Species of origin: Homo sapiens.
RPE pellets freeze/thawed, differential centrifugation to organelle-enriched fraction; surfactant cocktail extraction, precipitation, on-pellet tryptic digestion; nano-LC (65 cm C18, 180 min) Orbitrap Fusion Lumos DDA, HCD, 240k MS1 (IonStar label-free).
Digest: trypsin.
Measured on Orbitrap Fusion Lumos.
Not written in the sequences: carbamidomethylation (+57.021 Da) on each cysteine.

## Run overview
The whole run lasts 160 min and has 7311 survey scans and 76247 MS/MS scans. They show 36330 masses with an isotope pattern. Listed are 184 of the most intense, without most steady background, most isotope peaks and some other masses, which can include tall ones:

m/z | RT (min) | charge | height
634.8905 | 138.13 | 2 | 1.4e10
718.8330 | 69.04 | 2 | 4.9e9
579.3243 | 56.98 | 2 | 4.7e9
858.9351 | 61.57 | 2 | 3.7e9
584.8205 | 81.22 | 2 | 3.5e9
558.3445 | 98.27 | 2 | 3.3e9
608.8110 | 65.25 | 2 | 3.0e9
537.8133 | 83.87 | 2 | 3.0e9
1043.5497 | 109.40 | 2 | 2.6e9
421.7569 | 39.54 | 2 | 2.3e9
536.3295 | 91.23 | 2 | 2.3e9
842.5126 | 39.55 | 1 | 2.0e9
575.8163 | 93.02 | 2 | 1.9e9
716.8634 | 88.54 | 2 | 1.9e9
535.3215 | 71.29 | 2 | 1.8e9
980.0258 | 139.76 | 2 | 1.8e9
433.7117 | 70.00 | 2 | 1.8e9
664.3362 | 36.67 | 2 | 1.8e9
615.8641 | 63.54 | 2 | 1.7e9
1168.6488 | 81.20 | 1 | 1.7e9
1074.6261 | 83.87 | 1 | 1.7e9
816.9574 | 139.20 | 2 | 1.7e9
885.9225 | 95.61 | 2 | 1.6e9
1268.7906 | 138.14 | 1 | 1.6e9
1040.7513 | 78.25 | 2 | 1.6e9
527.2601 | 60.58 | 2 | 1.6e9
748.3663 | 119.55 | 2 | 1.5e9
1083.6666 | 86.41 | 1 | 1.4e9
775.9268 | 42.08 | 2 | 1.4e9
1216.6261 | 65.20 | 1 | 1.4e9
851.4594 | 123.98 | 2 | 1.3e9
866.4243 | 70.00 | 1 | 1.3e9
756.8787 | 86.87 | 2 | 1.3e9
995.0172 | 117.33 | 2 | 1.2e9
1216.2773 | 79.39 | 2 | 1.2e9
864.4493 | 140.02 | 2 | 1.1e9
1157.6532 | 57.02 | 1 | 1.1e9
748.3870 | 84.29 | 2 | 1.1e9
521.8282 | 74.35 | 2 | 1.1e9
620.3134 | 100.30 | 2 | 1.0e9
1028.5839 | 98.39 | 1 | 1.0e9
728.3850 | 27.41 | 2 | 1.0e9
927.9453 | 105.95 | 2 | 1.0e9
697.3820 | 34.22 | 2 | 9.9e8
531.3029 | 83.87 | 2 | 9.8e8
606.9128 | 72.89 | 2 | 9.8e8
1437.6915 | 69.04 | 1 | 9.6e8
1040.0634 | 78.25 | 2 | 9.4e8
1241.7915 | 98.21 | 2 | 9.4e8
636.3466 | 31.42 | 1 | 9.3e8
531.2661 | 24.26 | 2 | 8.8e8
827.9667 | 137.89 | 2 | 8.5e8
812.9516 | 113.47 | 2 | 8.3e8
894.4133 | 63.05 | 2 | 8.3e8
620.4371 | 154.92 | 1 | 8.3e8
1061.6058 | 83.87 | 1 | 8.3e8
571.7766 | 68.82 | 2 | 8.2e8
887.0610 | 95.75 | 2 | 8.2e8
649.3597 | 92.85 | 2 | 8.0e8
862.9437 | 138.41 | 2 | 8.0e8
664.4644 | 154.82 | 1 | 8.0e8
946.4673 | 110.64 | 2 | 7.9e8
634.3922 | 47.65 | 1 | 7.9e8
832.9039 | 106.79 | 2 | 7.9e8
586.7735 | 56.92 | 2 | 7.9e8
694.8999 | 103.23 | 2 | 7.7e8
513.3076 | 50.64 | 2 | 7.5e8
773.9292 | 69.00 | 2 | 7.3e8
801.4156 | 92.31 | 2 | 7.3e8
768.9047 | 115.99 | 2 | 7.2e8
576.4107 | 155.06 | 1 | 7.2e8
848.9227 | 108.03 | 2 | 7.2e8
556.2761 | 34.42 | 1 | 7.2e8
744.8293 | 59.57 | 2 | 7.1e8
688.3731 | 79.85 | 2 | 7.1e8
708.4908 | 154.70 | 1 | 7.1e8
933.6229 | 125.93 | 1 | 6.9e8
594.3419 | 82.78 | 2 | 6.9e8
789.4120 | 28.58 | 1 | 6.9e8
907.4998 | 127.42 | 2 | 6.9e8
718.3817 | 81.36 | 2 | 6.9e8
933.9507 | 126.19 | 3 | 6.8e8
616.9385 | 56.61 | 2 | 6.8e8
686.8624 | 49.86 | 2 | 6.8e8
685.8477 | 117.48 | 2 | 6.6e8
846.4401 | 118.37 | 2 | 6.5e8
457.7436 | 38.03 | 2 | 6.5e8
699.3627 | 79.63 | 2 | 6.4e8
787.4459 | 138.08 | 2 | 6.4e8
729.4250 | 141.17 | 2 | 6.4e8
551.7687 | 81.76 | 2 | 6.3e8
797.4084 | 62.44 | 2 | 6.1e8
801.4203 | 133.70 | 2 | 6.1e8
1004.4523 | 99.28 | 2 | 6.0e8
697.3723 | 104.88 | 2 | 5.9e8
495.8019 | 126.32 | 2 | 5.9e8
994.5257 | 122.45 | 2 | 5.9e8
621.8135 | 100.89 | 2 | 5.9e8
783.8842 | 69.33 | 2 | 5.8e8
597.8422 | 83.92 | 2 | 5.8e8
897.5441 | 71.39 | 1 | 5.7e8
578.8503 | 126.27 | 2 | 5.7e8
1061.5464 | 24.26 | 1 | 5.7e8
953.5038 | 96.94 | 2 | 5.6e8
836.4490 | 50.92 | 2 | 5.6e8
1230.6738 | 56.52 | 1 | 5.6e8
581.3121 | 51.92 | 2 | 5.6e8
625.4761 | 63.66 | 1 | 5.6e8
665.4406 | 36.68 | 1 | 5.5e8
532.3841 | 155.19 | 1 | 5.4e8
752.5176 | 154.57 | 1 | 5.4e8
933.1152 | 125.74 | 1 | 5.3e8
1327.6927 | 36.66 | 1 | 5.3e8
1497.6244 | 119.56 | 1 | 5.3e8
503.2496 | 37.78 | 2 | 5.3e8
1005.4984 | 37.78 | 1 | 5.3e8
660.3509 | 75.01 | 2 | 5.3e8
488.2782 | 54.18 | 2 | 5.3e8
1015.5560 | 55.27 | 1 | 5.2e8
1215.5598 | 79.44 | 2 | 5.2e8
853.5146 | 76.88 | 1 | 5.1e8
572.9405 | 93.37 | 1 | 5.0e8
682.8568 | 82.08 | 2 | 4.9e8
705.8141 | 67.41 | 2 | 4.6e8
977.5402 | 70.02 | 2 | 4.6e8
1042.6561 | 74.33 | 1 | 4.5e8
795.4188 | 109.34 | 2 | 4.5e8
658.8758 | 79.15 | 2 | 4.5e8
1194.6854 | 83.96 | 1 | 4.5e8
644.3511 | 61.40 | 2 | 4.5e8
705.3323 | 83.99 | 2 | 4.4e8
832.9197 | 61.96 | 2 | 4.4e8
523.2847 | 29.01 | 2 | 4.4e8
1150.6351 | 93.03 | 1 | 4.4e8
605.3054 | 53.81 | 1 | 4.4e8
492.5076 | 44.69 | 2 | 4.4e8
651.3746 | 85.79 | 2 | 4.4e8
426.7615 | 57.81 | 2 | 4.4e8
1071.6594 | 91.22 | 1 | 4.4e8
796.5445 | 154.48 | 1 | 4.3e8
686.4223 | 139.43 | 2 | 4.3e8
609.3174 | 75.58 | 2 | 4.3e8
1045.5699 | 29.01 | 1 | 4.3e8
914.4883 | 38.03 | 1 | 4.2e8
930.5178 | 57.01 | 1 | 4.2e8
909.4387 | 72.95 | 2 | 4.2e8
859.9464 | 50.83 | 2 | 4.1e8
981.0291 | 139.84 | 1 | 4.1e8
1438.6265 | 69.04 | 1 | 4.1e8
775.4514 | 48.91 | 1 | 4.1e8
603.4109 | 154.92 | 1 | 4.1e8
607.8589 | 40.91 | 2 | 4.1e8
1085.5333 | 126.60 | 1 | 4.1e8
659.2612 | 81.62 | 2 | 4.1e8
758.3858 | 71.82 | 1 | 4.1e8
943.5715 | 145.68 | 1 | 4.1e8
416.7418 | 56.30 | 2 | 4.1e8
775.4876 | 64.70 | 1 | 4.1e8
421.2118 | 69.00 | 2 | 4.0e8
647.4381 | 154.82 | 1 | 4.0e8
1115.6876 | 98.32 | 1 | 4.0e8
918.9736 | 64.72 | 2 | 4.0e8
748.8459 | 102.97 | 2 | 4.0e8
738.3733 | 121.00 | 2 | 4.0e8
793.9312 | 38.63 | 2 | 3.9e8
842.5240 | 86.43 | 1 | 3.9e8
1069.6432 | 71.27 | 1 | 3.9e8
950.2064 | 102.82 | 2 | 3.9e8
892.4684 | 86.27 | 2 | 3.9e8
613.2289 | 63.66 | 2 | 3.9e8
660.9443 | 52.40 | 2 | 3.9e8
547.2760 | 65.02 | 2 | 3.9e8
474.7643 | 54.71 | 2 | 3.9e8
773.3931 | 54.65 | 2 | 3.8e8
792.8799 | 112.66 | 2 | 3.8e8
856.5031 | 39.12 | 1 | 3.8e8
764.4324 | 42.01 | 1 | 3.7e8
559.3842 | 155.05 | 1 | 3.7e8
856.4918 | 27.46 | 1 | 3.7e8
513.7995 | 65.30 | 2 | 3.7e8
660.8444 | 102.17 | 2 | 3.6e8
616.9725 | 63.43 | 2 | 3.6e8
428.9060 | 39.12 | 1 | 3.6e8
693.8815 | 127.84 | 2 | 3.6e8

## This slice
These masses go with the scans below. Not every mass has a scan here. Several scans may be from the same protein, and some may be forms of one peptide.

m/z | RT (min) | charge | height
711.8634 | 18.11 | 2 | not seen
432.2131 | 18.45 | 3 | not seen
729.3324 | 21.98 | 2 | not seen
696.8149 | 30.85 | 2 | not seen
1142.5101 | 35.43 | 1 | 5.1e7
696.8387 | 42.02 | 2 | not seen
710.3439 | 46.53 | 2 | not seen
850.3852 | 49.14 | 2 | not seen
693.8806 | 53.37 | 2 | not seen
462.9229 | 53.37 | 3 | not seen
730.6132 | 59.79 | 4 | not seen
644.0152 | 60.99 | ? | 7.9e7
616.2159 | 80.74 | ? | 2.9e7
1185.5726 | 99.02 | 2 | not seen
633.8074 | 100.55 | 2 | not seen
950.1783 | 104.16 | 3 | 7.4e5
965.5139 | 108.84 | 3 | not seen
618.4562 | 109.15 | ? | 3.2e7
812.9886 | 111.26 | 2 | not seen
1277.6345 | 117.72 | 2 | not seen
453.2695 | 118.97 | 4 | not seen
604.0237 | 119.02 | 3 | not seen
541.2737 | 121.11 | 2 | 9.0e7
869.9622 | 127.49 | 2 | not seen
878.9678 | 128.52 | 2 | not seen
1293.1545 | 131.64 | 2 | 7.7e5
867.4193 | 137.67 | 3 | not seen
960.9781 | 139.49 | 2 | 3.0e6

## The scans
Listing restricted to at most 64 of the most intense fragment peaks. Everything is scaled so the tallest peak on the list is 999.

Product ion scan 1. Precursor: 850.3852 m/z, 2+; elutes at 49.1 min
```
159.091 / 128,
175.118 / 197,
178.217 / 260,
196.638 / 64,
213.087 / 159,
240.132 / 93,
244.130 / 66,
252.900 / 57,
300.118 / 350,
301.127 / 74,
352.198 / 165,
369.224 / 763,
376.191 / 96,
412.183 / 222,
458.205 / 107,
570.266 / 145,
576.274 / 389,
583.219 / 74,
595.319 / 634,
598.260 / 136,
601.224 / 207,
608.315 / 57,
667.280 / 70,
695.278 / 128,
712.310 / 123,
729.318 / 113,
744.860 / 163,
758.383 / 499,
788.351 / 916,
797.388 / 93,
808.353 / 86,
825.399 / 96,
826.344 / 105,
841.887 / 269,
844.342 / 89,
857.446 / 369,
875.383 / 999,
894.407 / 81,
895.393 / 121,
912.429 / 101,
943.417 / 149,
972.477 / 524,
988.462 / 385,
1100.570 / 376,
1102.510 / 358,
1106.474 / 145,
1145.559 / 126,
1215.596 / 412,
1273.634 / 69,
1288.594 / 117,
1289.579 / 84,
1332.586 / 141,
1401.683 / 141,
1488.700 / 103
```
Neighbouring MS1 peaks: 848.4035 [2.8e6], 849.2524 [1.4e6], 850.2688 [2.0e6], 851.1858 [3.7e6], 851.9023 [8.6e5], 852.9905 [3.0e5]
Putative IDs:
#1 [Gln->pyro-Glu]-QKGDWNLSPDAENSR	99%
Peak labels:
- imm. W, 159.091
- y(1), 175.118
- PD internal, 213.087
- b(2), 240.132
- SPD internal, 300.118
- WN internal, 301.127
- y(3), 376.191
- b(4), 412.183
- a(5), 570.266
- y(5), 576.274
- b(5), 598.260
- b(6)-NH3, 695.278
- b(6), 712.310
- y(7), 788.351
- a(7), 797.388
- b(7)-NH3, 808.353
- b(7), 825.399
- parent-NH3^2+, 841.887
- y(8), 875.383
- b(8)-H2O, 894.407
- b(8)-NH3, 895.393
- b(8), 912.429
- y(9), 988.462
- y(10), 1102.510
- b(10)-H2O, 1106.474
- y(11), 1288.594

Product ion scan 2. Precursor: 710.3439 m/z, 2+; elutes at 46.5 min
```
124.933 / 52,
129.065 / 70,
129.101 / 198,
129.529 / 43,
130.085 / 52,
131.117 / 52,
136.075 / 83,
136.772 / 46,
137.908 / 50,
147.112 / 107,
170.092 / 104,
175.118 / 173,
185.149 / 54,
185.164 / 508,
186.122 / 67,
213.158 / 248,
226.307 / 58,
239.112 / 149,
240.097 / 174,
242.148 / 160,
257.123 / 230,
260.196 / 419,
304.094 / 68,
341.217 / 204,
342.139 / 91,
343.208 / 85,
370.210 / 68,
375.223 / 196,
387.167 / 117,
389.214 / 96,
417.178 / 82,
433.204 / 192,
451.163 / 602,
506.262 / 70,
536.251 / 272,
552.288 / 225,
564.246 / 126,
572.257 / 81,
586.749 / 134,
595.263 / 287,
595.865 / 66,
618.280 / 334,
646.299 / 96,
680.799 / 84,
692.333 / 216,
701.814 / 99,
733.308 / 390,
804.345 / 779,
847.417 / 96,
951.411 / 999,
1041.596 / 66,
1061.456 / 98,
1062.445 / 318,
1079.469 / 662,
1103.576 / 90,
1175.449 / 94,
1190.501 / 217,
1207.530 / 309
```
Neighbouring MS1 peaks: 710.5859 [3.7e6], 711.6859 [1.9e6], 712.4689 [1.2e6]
Putative IDs:
#1 VLQQFADNDVS[Formyl]R	85%
Peak labels:
- y(1), 175.118
- a(2), 185.164
- b(2), 213.158
- LQ internal, 242.148
- QQ internal, 257.123
- b(3), 341.217
- LQQ internal, 370.210
- y(3), 389.214
- y(10)-H2O^2+, 595.263
- y(5), 618.280
- y(6), 733.308
- y(7), 804.345
- y(8), 951.411
- y(9)-H2O, 1061.456
- y(9)-NH3, 1062.445
- y(9), 1079.469
- y(10)-NH3, 1190.501
- y(10), 1207.530

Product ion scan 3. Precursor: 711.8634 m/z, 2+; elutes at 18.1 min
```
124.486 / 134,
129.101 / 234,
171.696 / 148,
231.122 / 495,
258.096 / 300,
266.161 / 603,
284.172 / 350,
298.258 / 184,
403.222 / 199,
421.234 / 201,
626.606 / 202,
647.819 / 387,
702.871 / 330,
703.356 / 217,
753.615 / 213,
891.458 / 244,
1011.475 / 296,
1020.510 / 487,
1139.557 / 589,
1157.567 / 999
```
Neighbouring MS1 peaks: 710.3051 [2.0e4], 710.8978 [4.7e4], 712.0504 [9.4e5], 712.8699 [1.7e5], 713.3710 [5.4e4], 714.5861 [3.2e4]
Putative IDs:
#1 KHHEEEIVHHK	99%
Peak labels:
- y(1)-H2O, 129.101
- b(2), 266.161
- y(2), 284.172
- b(3), 403.222
- y(3), 421.234
- y(10)^2+, 647.819
- parent-NH3^2+, 703.356
- y(7), 891.458
- y(8), 1020.510
- b(9), 1139.557
- y(9), 1157.567

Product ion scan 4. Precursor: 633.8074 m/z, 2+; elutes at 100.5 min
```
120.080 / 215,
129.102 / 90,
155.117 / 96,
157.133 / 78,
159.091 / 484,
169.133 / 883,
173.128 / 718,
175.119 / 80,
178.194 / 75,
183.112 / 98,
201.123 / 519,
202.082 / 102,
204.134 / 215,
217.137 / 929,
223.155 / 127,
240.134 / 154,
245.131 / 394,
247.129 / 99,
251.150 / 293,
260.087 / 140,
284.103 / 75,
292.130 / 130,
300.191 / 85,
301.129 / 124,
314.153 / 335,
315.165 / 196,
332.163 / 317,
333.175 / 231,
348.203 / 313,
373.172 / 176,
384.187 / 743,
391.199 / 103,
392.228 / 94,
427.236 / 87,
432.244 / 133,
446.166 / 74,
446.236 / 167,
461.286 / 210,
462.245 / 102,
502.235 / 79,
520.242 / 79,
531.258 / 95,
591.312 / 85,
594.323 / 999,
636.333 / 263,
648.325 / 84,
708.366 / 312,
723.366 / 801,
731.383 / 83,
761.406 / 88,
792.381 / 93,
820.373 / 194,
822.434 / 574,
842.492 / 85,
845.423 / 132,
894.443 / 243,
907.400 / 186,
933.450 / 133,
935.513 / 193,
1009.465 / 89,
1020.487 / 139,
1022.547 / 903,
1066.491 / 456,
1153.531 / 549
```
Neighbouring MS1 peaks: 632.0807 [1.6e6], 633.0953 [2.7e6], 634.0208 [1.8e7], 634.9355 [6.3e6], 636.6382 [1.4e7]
Putative IDs:
#1 LSGDWNPLHID	99%
Peak labels:
- imm. W, 159.091
- a(2), 173.128
- b(2)-H2O, 183.112
- b(2), 201.123
- b(3)-H2O, 240.134
- y(2), 247.129
- SGD internal, 260.087
- PLH internal, 348.203
- b(4), 373.172
- y(3), 384.187
- SGDW internal, 446.166
- PLHI internal, 461.286
- NPLH internal, 462.245
- b(9)-NH3^2+, 502.235
- y(5), 594.323
- y(6), 708.366
- y(7), 894.443
- y(8), 1009.465
- b(9), 1020.487
- y(9), 1066.491
- y(10), 1153.531

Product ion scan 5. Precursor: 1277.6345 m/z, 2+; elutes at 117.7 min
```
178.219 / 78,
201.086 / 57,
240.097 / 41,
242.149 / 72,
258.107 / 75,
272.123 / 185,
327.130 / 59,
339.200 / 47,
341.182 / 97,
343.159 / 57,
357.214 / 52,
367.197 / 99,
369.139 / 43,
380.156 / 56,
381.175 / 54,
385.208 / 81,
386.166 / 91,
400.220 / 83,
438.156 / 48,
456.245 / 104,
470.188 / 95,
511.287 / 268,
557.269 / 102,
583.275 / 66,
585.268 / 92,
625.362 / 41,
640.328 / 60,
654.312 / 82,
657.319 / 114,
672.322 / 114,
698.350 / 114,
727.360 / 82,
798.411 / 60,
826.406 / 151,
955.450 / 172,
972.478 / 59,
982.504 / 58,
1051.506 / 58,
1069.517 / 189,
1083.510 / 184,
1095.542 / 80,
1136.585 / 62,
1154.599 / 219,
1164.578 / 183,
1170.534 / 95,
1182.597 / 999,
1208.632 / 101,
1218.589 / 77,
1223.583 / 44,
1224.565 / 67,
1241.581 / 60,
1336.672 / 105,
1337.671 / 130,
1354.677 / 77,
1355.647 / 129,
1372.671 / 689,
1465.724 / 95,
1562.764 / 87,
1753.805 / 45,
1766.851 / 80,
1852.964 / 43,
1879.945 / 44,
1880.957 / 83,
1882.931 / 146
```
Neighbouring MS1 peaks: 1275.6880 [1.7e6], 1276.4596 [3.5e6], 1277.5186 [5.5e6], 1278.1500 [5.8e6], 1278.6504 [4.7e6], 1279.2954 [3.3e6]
Putative IDs:
#1 EAALASEPDKGLPGPEGFLQEQSAI	99%
Peak labels:
- b(2), 201.086
- QE-H2O internal, 240.097
- LQ internal, 242.149
- QE internal, 258.107
- b(3), 272.123
- PDK internal, 341.182
- a(4), 357.214
- b(4)-H2O, 367.197
- PGPE internal, 381.175
- b(4), 385.208
- QEQ internal, 386.166
- y(4)-H2O, 400.220
- b(5), 456.245
- PDKGL internal, 511.287
- PGPEGF internal, 585.268
- b(13)^2+, 640.328
- b(7)-H2O, 654.312
- y(6)-H2O, 657.319
- b(7), 672.322
- b(11)-H2O, 1051.506
- b(11), 1069.517
- a(12), 1154.599
- b(12)-H2O, 1164.578
- b(12), 1182.597
- y(11), 1218.589
- b(14), 1336.672
- b(14) isotope, 1337.671
- y(13)-NH3, 1355.647
- y(13), 1372.671
- b(16), 1562.764
- b(18), 1766.851
- b(19), 1879.945
- b(19) isotope, 1880.957

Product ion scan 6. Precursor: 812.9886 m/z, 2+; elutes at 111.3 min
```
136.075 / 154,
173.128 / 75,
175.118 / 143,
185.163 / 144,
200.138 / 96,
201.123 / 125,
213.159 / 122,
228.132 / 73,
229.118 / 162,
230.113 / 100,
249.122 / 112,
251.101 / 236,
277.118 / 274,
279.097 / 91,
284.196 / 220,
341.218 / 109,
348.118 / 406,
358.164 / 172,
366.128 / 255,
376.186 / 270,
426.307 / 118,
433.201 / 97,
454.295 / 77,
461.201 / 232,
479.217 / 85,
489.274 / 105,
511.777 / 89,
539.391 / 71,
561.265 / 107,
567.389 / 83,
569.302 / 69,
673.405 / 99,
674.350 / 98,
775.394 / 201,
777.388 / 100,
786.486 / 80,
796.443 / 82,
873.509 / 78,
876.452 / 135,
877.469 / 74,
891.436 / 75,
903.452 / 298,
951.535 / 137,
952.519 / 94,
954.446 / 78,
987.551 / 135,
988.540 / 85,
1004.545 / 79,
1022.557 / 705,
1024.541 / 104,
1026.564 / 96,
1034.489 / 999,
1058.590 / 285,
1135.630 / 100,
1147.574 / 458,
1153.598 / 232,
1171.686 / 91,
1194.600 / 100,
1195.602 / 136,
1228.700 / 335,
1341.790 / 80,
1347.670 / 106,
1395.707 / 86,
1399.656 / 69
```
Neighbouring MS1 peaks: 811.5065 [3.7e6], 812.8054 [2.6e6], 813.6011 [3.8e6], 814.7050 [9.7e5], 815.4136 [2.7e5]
Putative IDs:
#1 LGLLGLANSLAIEGRK	99%
Peak labels:
- b(3), 284.196
- a(5), 426.307
- b(5), 454.295
- y(4), 489.274
- a(6), 539.391
- b(6), 567.389
- y(6), 673.405
- y(7), 786.486
- y(8), 873.509
- y(9), 987.551
- y(10), 1058.590
- y(11), 1171.686
- y(12), 1228.700
- y(13), 1341.790
Looks chimeric with: DYSLIMQTLQEER, charge 2, m/z 813.39; its peaks: y(1) 175.118, b(2) 279.097, b(3) 366.128, y(3) 433.201, y(4) 561.265, y(5) 674.350, y(6) 775.394, y(7) 903.452, y(8) 1034.489, y(9) 1147.574

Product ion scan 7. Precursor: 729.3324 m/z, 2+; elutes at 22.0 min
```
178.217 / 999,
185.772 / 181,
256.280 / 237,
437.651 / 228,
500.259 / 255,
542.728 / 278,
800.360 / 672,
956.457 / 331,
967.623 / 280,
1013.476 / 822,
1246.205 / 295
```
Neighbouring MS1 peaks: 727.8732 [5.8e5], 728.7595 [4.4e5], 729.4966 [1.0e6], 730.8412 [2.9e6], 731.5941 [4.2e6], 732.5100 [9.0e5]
Putative IDs:
#1 IDSEGGVS[Formyl]ANHTSR	35%
Peak labels:
- y(4), 500.259
- y(7), 800.360
- y(9), 956.457
- y(10), 1013.476

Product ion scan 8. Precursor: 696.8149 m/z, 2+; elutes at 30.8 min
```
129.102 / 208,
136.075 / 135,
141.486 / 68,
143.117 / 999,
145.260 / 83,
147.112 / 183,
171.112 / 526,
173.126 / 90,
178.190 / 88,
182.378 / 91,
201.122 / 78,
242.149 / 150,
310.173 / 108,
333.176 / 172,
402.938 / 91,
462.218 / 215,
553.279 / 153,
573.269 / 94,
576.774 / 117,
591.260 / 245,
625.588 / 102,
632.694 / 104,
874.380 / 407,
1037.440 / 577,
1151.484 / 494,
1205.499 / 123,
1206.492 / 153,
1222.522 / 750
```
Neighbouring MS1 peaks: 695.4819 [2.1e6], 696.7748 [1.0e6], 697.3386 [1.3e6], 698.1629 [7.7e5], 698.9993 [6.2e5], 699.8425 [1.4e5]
Putative IDs:
#1 AVANYD[Dehydrated]SVEEGEK	70%
#2 AVANYDS[Dehydrated]VEEGEK	20%
Peak labels for the first candidate:
- y(1)-H2O, 129.102
- imm. Y, 136.075
- a(2), 143.117
- y(1), 147.112
- b(2), 171.112
- b(3), 242.149
- y(3), 333.176
- y(4), 462.218
- y(5), 591.260
- y(8), 874.380
- y(9), 1037.440
- y(10), 1151.484
- y(11)-NH3, 1205.499
- y(11)-NH3 isotope, 1206.492
- y(11), 1222.522

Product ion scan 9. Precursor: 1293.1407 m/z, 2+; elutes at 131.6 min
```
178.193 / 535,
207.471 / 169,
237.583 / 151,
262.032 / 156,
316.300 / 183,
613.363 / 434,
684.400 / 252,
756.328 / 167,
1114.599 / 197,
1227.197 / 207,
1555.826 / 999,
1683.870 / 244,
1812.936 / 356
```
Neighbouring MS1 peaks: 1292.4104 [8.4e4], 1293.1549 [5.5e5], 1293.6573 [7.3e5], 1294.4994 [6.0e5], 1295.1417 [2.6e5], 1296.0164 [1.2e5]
Putative IDs:
#1 WSGSQQVEQPTGSVLWMAPEVIR	90%
Peak labels:
- y(5), 613.363
- y(6), 684.400
- b(7)-NH3, 756.328
- y(9), 1114.599
- y(14), 1555.826
- y(15), 1683.870
- y(16), 1812.936

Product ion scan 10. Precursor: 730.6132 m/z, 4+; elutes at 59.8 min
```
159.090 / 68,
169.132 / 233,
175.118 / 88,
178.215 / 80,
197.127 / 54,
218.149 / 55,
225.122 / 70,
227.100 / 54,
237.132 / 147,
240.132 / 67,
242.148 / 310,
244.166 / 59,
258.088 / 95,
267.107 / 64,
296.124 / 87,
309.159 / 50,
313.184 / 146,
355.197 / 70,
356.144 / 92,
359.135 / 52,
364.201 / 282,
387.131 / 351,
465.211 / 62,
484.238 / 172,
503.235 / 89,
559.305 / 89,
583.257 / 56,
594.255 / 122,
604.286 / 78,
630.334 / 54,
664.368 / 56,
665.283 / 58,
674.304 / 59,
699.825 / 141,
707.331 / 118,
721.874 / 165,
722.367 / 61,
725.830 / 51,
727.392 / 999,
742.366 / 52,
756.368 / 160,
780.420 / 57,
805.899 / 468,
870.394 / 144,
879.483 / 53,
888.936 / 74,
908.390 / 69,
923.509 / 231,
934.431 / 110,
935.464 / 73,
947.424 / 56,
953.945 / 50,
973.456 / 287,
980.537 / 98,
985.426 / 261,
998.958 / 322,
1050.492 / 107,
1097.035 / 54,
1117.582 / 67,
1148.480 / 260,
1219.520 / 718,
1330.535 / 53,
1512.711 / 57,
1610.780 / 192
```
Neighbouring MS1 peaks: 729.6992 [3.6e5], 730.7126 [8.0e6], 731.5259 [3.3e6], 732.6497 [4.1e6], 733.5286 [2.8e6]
Putative IDs:
#1 AKDTSSEEVNLSHIVPCEPVPEEKPK	90%
Peak labels:
- y(4)-H2O^2+, 242.148
- y(2), 244.166
- y(6)-H2O^2+, 355.197
- PEE internal, 356.144
- y(6)^2+, 364.201
- PCE internal, 387.131
- b(9)-H2O^2+, 465.211
- PEEK internal, 484.238
- b(5), 503.235
- y(5), 630.334
- b(13)^2+, 699.825
- y(6), 727.392
- b(14)^2+, 756.368
- b(15)^2+, 805.899
- y(8), 923.509
- b(17)^2+, 934.431
- b(9), 947.424
- b(18)^2+, 998.958
- b(20)^2+, 1097.035
- b(15), 1610.780
Looks chimeric with: IQAYDYLECSAK, charge 2, m/z 730.84; its peaks: y(2) 218.149, b(3) 313.184, y(6) 707.331, y(7) 870.394, y(8) 985.426, y(9) 1148.480, y(10) 1219.520

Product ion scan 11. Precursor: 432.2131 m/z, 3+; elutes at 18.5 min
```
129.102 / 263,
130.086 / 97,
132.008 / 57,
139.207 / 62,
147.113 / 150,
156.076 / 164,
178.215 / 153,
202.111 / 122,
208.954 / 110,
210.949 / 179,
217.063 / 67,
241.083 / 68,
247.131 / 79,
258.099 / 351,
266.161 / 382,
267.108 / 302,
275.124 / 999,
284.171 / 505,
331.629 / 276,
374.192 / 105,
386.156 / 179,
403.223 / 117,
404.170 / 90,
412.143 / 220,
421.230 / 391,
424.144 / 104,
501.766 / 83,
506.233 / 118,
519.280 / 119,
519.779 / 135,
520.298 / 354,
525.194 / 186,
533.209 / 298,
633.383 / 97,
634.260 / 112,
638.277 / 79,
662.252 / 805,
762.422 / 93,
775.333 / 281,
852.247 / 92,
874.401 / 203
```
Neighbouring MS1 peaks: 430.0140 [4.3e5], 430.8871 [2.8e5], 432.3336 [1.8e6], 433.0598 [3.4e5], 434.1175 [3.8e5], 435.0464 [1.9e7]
Compared with scan 3, this peptide measures about 128.09 Da lighter. Shared peaks include scan 3's y(2) and y(3). Shifted by that mass: that scan's b(3) to 275.124 (b(2) here).
Putative IDs:
#1 HHEEEIVHHK	99%
Peak labels:
- y(1)-H2O, 129.102
- y(1)-NH3, 130.086
- y(1), 147.113
- a(2), 247.131
- b(4)-H2O^2+, 258.099
- y(2)-H2O, 266.161
- b(4)^2+, 267.108
- b(2), 275.124
- y(2), 284.171
- b(5)^2+, 331.629
- VHH internal, 374.192
- b(3)-H2O, 386.156
- b(3), 404.170
- y(3), 421.230
- b(8)^2+, 506.233
- y(4), 520.298
- HEEE internal, 525.194
- b(4), 533.209
- y(5), 633.383
- a(5), 634.260
- b(5), 662.252
- y(6), 762.422
- b(6), 775.333
- b(7), 874.401

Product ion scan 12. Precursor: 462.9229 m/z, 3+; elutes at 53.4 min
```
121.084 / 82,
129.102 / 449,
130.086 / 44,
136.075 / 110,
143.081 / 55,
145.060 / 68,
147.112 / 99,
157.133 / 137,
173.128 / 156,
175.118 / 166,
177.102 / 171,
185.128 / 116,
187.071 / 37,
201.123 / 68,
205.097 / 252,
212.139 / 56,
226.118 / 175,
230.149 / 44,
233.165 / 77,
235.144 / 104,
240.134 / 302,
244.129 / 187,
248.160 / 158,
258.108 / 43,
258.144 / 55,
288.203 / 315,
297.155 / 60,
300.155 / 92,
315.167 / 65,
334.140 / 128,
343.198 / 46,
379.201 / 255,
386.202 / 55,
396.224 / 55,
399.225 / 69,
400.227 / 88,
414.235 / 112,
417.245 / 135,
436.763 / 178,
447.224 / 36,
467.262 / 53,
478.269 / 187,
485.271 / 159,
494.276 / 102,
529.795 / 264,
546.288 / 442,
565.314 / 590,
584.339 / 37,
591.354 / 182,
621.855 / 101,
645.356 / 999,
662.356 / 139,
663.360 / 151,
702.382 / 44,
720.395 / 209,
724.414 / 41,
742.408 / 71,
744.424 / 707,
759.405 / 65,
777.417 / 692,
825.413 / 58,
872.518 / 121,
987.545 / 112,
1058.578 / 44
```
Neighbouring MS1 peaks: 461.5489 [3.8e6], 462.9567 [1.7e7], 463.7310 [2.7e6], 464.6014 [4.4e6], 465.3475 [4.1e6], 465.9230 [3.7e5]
Putative IDs:
#1 GSLAADKVVEEIR	99%
Peak labels:
- AA internal, 143.081
- b(2), 145.060
- LA-CO internal, 157.133
- SL-CO internal, 173.128
- y(1), 175.118
- LA internal, 185.128
- AD internal, 187.071
- SL internal, 201.123
- a(3), 230.149
- b(3)-H2O, 240.134
- DK internal, 244.129
- AAD internal, 258.108
- b(3), 258.144
- y(2), 288.203
- ADK internal, 315.167
- DKV internal, 343.198
- AADK internal, 386.202
- ADKV internal, 414.235
- y(3), 417.245
- y(7)^2+, 436.763
- y(8)-H2O^2+, 485.271
- y(8)^2+, 494.276
- y(9)^2+, 529.795
- y(4), 546.288
- y(10)^2+, 565.314
- y(11)^2+, 621.855
- y(5), 645.356
- b(8), 742.408
- y(6), 744.424
- y(7), 872.518
- y(8), 987.545
- y(9), 1058.578
Looks chimeric with: FGELVMTK, charge 2, m/z 462.75; its peaks: y(1) 147.112, b(2) 205.097, y(2) 248.160, b(3) 334.140, y(3) 379.201, b(4) 447.224, y(4) 478.269, y(5) 591.354, y(6) 720.395, y(7) 777.417

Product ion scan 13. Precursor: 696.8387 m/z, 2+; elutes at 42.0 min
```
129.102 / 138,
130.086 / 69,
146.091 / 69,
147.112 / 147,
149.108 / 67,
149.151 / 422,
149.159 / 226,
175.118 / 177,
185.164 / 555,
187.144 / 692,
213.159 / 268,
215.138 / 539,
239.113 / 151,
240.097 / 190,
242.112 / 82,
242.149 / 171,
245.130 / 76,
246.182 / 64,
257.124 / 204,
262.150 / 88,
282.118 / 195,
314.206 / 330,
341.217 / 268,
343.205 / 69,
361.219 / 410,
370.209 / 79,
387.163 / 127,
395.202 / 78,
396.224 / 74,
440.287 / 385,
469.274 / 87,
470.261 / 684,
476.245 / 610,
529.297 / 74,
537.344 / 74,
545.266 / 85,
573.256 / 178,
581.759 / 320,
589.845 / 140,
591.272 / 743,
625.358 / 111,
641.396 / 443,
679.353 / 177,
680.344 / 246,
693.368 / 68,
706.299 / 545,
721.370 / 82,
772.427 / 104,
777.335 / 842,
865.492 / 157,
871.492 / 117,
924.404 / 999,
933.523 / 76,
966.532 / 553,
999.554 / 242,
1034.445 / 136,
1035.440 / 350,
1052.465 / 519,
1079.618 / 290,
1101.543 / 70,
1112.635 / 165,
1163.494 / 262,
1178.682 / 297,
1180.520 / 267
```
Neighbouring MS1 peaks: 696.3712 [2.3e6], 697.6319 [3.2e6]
Against scan 2, this peptide measures about 27.01 Da lighter. Recurring here: scan 2's b(2), b(3) and y(1). Moved by the same mass: that scan's y(5) to 591.272, y(6) to 706.299, y(7) to 777.335, y(8) to 924.404, y(9) to 1052.465.
Putative IDs:
#1 VLQQFADN[Deamidated]DVSR	99%
Peak labels:
- y(1), 175.118
- a(2), 185.164
- b(2), 213.159
- LQ internal, 242.149
- QQ internal, 257.124
- y(2), 262.150
- b(3), 341.217
- y(3)-H2O, 343.205
- y(3), 361.219
- LQQ internal, 370.209
- b(4), 469.274
- y(4), 476.245
- y(5)-H2O, 573.256
- y(10)-H2O^2+, 581.759
- y(5), 591.272
- y(6), 706.299
- y(7), 777.335
- y(8), 924.404
- y(9)-H2O, 1034.445
- y(9)-NH3, 1035.440
- y(9), 1052.465
- y(10)-NH3, 1163.494
- y(10), 1180.520

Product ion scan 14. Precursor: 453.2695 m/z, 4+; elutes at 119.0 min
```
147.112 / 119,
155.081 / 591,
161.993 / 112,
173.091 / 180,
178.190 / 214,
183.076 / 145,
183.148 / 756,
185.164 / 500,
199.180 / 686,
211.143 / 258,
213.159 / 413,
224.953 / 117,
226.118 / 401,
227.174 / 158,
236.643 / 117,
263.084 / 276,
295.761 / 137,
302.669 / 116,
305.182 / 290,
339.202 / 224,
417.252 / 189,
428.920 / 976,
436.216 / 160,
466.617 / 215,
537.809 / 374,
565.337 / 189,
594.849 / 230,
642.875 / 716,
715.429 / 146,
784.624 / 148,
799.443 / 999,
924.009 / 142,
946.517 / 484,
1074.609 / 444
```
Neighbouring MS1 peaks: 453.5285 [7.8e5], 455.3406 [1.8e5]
Putative IDs:
#1 EAVILPIKFPHLFTGK	99%
Peak labels:
- y(1), 147.112
- a(2), 173.091
- b(2)-H2O, 183.076
- LP-CO internal, 183.148
- VI-CO internal, 185.164
- IL-CO internal, 199.180
- LP internal, 211.143
- VI internal, 213.159
- IL internal, 227.174
- y(3), 305.182
- y(11)^3+, 428.920
- y(12)^3+, 466.617
- y(9)^2+, 537.809
- y(5), 565.337
- y(11)^2+, 642.875
- y(7), 799.443
- y(8), 946.517
- y(9), 1074.609

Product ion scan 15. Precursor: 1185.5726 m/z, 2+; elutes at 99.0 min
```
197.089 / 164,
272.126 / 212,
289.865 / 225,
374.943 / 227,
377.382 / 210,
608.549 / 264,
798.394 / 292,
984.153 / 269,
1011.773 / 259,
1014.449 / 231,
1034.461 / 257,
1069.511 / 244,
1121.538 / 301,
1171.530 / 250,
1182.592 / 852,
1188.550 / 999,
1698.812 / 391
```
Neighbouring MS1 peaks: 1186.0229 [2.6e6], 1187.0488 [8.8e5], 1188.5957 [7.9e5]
Relative to scan 5, this peptide measures about 184.12 Da lighter. Recurring here: scan 5's b(3), b(11) and b(12). Shifted by that mass: that scan's y(11) to 1034.461 (y(9) here), y(13) to 1188.550 (y(11) here).
Putative IDs:
#1 EAALASEPDKGLPGPEGFLQEQS	60%
Peak labels:
- b(3), 272.126
- y(9), 1034.461
- b(11), 1069.511
- y(11)-NH3, 1171.530
- b(12), 1182.592
- y(11), 1188.550
- y(16), 1698.812

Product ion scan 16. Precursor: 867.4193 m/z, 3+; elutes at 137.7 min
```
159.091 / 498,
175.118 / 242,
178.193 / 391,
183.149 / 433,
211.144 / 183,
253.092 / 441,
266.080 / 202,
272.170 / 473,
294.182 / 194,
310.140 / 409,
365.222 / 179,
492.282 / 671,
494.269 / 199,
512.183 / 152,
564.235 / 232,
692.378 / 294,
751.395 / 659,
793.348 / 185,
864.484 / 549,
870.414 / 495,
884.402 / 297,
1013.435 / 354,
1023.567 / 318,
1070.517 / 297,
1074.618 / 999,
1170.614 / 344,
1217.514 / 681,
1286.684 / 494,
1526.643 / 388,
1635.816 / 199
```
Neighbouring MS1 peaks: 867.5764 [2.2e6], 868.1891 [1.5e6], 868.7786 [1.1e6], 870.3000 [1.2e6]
Putative IDs: not identified

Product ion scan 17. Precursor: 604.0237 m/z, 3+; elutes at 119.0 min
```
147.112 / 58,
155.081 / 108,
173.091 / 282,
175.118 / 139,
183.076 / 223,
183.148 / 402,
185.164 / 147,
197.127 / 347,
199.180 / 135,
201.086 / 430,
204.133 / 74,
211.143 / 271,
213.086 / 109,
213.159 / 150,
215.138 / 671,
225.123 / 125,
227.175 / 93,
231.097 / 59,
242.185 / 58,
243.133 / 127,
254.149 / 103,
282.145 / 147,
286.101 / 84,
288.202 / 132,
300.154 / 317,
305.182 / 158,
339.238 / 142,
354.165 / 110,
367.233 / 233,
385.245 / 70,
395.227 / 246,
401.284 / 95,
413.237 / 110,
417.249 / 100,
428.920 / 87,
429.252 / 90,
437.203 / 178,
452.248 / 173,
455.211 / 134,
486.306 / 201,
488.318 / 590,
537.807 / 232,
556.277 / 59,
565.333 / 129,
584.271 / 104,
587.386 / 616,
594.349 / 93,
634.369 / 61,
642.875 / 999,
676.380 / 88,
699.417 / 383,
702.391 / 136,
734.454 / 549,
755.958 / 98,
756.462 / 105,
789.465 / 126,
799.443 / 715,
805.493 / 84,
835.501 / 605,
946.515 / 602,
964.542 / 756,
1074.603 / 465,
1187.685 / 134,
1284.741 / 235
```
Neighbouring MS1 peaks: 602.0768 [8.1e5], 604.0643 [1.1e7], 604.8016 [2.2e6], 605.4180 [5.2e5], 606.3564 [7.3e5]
Same neutral mass as scan 14, in a different charge state and at about the same time. Recurring here: scan 14's y(1), y(3), y(5), y(7), y(8), y(9), y(9)^2+ and y(11)^2+.
Putative IDs:
#1 EAVILPIKFPHLFTGK	99%
Peak labels:
- y(1), 147.112
- a(2), 173.091
- b(2)-H2O, 183.076
- LP-CO internal, 183.148
- VI-CO internal, 185.164
- IL-CO internal, 199.180
- b(2), 201.086
- y(2), 204.133
- LP internal, 211.143
- VI internal, 213.159
- IL internal, 227.175
- IK internal, 242.185
- b(3)-H2O, 282.145
- b(3), 300.154
- y(3), 305.182
- PIK internal, 339.238
- a(4), 385.245
- b(4)-H2O, 395.227
- b(4), 413.237
- y(4), 452.248
- PIKF internal, 486.306
- y(9)^2+, 537.807
- y(5), 565.333
- y(10)^2+, 594.349
- y(11)^2+, 642.875
- y(12)^2+, 699.417
- y(6), 702.391
- y(13)^2+, 755.958
- y(13)^2+ isotope, 756.462
- y(7), 799.443
- y(14)^2+, 805.493
- y(8), 946.515
- y(9), 1074.603
- y(10), 1187.685
- y(11), 1284.741
Looks chimeric with: EIETFVSLLR, charge 2, m/z 603.84; its peaks: y(1) 175.118, b(2) 243.133, y(2) 288.202, y(3) 401.284, y(4) 488.318, y(5) 587.386, y(6) 734.454, y(7) 835.501, y(8) 964.542

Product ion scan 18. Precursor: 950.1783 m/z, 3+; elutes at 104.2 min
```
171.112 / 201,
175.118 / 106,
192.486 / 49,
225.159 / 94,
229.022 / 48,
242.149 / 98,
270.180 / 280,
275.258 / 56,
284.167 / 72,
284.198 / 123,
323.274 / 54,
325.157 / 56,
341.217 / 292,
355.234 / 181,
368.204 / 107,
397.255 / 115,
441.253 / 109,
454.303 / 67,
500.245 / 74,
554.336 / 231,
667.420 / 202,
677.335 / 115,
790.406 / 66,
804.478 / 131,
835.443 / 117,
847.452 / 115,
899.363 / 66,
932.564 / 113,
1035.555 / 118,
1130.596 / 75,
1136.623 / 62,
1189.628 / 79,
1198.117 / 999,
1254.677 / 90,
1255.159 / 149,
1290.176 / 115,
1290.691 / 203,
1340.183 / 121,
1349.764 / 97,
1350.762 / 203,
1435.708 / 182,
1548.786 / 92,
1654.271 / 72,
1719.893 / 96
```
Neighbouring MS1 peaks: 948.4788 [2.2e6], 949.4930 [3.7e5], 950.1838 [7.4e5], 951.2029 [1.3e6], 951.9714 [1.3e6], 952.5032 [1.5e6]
Putative IDs:
#1 VAVAIPNRPPDAVLTD[Dehydrated]TTSLNQAALYR	20%
#2 VAVAIPNRPPDAVLT[Dehydrated]DTTSLNQAALYR	5%
#3 VAVAIPNRPPDAVLTDT[Dehydrated]TSLNQAALYR	5%
#4 VAVAIPNRPPDAVLTDTT[Dehydrated]SLNQAALYR	5%
Peak labels for the first candidate:
- b(2), 171.112
- y(1), 175.118
- AVA internal, 242.149
- b(3), 270.180
- VAI internal, 284.198
- b(4), 341.217
- AVAI internal, 355.234
- PNR internal, 368.204
- b(5), 454.303
- PNRPPD internal, 677.335
- b(8)-NH3, 804.478
- y(7), 835.443
- y(9), 1035.555
- y(22)^2+, 1198.117
- y(24)^2+, 1290.176
- y(13), 1435.708
- y(14), 1548.786

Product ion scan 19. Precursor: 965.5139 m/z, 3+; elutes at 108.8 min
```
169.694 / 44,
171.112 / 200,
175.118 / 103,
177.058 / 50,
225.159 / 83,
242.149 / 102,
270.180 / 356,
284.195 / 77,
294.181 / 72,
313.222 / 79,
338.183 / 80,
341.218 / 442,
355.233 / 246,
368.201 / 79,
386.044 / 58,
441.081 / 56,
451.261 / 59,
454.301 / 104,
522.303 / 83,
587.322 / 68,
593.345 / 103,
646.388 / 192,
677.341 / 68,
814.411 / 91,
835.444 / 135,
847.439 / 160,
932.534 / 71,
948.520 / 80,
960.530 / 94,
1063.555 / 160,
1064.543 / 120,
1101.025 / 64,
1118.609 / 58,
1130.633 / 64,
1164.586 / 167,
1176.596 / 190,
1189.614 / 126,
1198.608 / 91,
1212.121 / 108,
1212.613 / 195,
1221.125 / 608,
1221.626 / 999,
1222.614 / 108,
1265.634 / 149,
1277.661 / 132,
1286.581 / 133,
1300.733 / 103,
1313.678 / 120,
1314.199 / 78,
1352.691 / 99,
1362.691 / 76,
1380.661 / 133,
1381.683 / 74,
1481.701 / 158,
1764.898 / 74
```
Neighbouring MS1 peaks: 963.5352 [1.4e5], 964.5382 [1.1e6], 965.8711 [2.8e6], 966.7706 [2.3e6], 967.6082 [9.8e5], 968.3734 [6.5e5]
Putative IDs:
#1 VAVAIPNRPPDAVLTDTTS[Formyl]LNQAALYR	90%
Peak labels:
- b(2), 171.112
- y(1), 175.118
- AVA internal, 242.149
- b(3), 270.180
- VAI internal, 284.195
- a(4), 313.222
- y(2), 338.183
- b(4), 341.218
- AVAI internal, 355.233
- PNR internal, 368.201
- y(3), 451.261
- b(5), 454.301
- y(4), 522.303
- y(5), 593.345
- y(7), 835.444
- y(15)^2+, 847.439
- y(8), 948.520
- y(9), 1063.555
- b(11), 1130.633
- y(10), 1164.586
- y(22)-H2O^2+, 1212.121
- y(22)-NH3^2+, 1212.613
- y(22)^2+, 1221.125
- y(22)^2+ isotope, 1221.626
- y(11), 1265.634
- y(23)^2+, 1277.661
- b(13), 1300.733
- y(12)-H2O, 1362.691
- y(12), 1380.661
- y(13), 1481.701
- y(16), 1764.898

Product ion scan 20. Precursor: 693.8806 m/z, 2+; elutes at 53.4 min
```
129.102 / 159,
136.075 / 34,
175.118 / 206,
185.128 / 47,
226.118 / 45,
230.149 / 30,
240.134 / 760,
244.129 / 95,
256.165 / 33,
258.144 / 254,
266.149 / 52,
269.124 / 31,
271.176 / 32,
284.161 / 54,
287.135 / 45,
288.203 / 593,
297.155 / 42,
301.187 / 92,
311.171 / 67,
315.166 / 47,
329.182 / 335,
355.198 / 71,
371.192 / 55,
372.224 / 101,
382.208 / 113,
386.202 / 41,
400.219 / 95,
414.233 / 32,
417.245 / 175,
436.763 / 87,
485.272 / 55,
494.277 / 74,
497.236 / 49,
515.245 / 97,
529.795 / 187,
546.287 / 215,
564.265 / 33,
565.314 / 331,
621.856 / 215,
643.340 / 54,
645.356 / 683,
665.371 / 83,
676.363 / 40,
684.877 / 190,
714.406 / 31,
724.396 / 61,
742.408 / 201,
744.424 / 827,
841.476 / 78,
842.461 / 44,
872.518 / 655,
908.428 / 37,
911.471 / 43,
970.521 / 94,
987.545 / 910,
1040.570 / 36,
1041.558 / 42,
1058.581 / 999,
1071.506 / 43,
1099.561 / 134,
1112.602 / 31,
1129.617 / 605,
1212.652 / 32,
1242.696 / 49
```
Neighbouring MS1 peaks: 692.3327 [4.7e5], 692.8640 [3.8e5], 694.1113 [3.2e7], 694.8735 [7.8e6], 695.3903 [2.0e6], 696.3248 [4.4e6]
The same neutral mass as scan 12, in a different charge state and at about the same time. The peaks in common include scan 12's y(7), y(7)^2+, y(8), y(8)^2+, y(9), y(9)^2+, y(10)^2+ and y(11)^2+.
Putative IDs:
#1 GSLAADKVVEEIR	99%
Peak labels:
- y(1), 175.118
- LA internal, 185.128
- a(3), 230.149
- b(3)-H2O, 240.134
- DK internal, 244.129
- LAA internal, 256.165
- b(3), 258.144
- y(2)-NH3, 271.176
- y(2), 288.203
- a(4), 301.187
- b(4)-H2O, 311.171
- ADK internal, 315.166
- b(4), 329.182
- LAAD internal, 371.192
- a(5), 372.224
- b(5)-H2O, 382.208
- AADK internal, 386.202
- b(5), 400.219
- ADKV internal, 414.233
- y(3), 417.245
- y(7)^2+, 436.763
- y(8)-H2O^2+, 485.272
- y(8)^2+, 494.277
- b(6)-H2O, 497.236
- b(6), 515.245
- y(9)^2+, 529.795
- y(4), 546.287
- y(10)^2+, 565.314
- y(11)^2+, 621.856
- b(7), 643.340
- y(5), 645.356
- y(12)^2+, 665.371
- parent-H2O^2+, 684.877
- b(8)-H2O, 724.396
- b(8), 742.408
- y(6), 744.424
- b(9), 841.476
- y(7), 872.518
- b(10), 970.521
- y(8), 987.545
- y(9)-H2O, 1040.570
- y(9)-NH3, 1041.558
- y(9), 1058.581
- b(11), 1099.561
- y(10)-NH3, 1112.602
- y(10), 1129.617
- b(12), 1212.652
- y(11), 1242.696

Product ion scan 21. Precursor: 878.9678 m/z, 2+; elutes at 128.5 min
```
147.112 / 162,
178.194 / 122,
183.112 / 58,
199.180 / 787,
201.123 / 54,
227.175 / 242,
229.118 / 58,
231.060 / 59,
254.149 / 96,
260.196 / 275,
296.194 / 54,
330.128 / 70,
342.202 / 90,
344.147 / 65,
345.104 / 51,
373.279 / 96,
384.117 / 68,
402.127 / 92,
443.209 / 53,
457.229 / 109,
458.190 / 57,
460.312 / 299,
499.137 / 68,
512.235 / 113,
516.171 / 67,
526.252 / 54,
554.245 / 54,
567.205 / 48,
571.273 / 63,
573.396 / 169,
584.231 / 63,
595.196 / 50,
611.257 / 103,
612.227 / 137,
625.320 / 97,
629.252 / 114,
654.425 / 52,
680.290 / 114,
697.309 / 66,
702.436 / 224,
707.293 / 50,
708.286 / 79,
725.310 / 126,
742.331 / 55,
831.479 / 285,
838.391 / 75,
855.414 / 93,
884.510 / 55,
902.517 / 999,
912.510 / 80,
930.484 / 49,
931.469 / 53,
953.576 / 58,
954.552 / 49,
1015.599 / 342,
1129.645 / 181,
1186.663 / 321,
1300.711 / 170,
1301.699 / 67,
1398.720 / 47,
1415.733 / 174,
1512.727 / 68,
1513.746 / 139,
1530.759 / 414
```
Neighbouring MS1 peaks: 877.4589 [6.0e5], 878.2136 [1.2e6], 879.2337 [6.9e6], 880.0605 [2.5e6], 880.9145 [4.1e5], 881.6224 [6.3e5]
Putative IDs:
#1 LLDDNGNIAEELSILK	99%
Peak labels:
- y(1), 147.112
- LS-H2O internal, 183.112
- a(2), 199.180
- LS internal, 201.123
- b(2), 227.175
- LD internal, 229.118
- DD internal, 231.060
- y(2), 260.196
- AEE internal, 330.128
- b(3), 342.202
- LDD internal, 344.147
- DDN internal, 345.104
- y(3), 373.279
- DDNG internal, 402.127
- IAEE internal, 443.209
- b(4), 457.229
- LDDN internal, 458.190
- y(4), 460.312
- b(5)-NH3, 554.245
- b(5), 571.273
- y(5), 573.396
- b(6)-NH3, 611.257
- y(6), 702.436
- b(7)-NH3, 725.310
- b(7), 742.331
- y(7), 831.479
- b(8)-NH3, 838.391
- b(8), 855.414
- y(8)-H2O, 884.510
- y(8), 902.517
- y(9), 1015.599
- y(10), 1129.645
- y(11), 1186.663
- y(12), 1300.711
- y(13)-NH3, 1398.720
- y(13), 1415.733
- y(14)-NH3, 1513.746
- y(14), 1530.759

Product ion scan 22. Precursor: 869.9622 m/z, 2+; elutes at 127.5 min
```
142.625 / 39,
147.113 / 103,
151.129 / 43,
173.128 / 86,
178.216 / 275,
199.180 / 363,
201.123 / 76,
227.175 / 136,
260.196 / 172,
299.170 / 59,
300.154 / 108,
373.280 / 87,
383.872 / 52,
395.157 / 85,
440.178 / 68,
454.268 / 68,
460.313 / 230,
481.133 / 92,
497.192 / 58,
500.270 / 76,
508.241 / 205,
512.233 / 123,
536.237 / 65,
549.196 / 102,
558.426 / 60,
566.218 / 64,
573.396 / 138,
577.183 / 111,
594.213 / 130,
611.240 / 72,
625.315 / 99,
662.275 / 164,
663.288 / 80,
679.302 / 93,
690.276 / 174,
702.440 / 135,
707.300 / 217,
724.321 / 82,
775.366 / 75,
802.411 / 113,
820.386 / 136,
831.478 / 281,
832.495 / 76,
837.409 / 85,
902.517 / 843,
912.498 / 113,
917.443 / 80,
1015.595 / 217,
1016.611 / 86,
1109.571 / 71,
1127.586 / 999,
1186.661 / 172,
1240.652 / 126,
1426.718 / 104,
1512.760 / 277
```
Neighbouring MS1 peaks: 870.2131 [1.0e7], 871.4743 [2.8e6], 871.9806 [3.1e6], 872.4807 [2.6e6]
Putative IDs:
#1 LLD[Dehydrated]DNGNIAEELSILK	45%
#2 LLDD[Dehydrated]NGNIAEELSILK	45%
Peak labels for the first candidate:
- y(1), 147.113
- LS-CO internal, 173.128
- a(2), 199.180
- LS internal, 201.123
- b(2), 227.175
- y(2), 260.196
- NIA internal, 299.170
- y(3), 373.280
- LD[Dehydrated]DN internal, 440.178
- y(4), 460.313
- b(5)-NH3, 536.237
- y(5), 573.396
- y(6), 702.440
- b(7)-NH3, 707.300
- b(7), 724.321
- b(8)-NH3, 820.386
- y(7), 831.478
- b(8), 837.409
- y(8), 902.517
- y(9), 1015.595
- y(11), 1186.661
- y(14), 1512.760

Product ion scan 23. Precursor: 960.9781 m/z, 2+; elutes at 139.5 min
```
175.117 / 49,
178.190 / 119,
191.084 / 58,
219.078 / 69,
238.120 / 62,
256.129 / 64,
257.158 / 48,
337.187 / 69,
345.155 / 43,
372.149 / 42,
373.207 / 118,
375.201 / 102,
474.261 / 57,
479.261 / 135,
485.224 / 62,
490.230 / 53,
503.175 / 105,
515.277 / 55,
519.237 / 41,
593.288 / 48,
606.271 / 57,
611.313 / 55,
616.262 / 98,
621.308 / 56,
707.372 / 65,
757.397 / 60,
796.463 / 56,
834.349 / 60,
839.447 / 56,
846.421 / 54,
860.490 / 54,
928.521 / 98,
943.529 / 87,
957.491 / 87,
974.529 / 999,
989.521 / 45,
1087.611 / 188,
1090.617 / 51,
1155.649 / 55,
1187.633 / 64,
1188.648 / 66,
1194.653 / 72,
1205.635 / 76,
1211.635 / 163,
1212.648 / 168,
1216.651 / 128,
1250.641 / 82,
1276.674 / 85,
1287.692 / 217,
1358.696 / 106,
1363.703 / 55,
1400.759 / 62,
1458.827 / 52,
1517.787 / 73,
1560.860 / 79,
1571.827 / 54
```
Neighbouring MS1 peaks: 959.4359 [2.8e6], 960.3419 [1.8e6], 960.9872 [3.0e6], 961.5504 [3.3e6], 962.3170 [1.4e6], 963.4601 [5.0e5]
Putative IDs:
#1 SMMGGGLAEIPGLS[Formyl]INFAK	85%
Peak labels:
- a(2), 191.084
- b(2), 219.078
- INF internal, 375.201
- y(4), 479.261
- S[Formyl]INF internal, 490.230
- b(6)-H2O, 503.175
- b(7)-H2O, 616.262
- y(6), 707.372
- b(9), 834.349
- y(9)-NH3, 957.491
- y(9), 974.529
- y(10), 1087.611
- y(11), 1216.651
- y(12), 1287.692
- y(13), 1400.759
- y(16), 1571.827

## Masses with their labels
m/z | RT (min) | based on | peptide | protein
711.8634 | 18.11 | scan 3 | KHHEEEIVHHK | ATP5IF1
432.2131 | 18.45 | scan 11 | HHEEEIVHHK | ATP5IF1
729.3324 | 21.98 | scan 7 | IDSEGGVS[Formyl]ANHTSR (only a guess) | HSD17B4, if the peptide is right
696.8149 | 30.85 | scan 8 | AVANYD[Dehydrated]SVEEGEK (site uncertain) | HSD17B4
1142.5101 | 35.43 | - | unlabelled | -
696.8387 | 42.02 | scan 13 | VLQQFADN[Deamidated]DVSR | HSD17B4
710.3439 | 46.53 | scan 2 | VLQQFADNDVS[Formyl]R | HSD17B4
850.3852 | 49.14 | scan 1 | [Gln->pyro-Glu]-QKGDWNLSPDAENSR | DDO
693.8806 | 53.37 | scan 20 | GSLAADKVVEEIR | HSD17B4
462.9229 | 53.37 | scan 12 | GSLAADKVVEEIR | HSD17B4
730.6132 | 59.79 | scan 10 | AKDTSSEEVNLSHIVPCEPVPEEKPK | SPART
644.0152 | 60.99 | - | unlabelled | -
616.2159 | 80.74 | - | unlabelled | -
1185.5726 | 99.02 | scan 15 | EAALASEPDKGLPGPEGFLQEQS (uncertain) | TMEM98, if the peptide is right
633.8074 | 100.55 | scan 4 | LSGDWNPLHID | HSD17B4
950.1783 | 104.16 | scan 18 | VAVAIPNRPPDAVLTD[Dehydrated]TTSLNQAALYR (only a guess) | HSD17B4, if the peptide is right
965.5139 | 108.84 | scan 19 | VAVAIPNRPPDAVLTDTTS[Formyl]LNQAALYR | HSD17B4
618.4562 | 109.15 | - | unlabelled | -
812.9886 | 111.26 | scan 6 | LGLLGLANSLAIEGRK | HSD17B4
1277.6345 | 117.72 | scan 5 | EAALASEPDKGLPGPEGFLQEQSAI | TMEM98
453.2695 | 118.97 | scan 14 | EAVILPIKFPHLFTGK | VPS4A (or a close relative)
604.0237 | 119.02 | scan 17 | EAVILPIKFPHLFTGK | VPS4A (or a close relative)
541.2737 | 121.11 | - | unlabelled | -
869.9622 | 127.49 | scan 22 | LLD[Dehydrated]DNGNIAEELSILK (site uncertain) | SELENOF
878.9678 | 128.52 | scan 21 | LLDDNGNIAEELSILK | SELENOF
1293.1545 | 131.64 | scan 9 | WSGSQQVEQPTGSVLWMAPEVIR | RAF1
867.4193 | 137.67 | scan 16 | unlabelled | -
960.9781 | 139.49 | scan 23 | SMMGGGLAEIPGLS[Formyl]INFAK | HSD17B4

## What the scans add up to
- Scans 2, 4, 6, 8, 12, 13, 19, 20 and 23: 7 peptides of Peroxisomal multifunctional enzyme type 2 (HSD17B4, P51659). These scans cover residues 51-63, 69-81, 169-184, 385-403, 480-517 and 544-555 of its 736 residues. Scans 7 and 18 may belong here too.
- Scans 3 and 11: 2 peptides of ATPase inhibitor, mitochondrial (ATP5IF1, Q9UII2). These scans cover residues 72-82 of its 106 residues.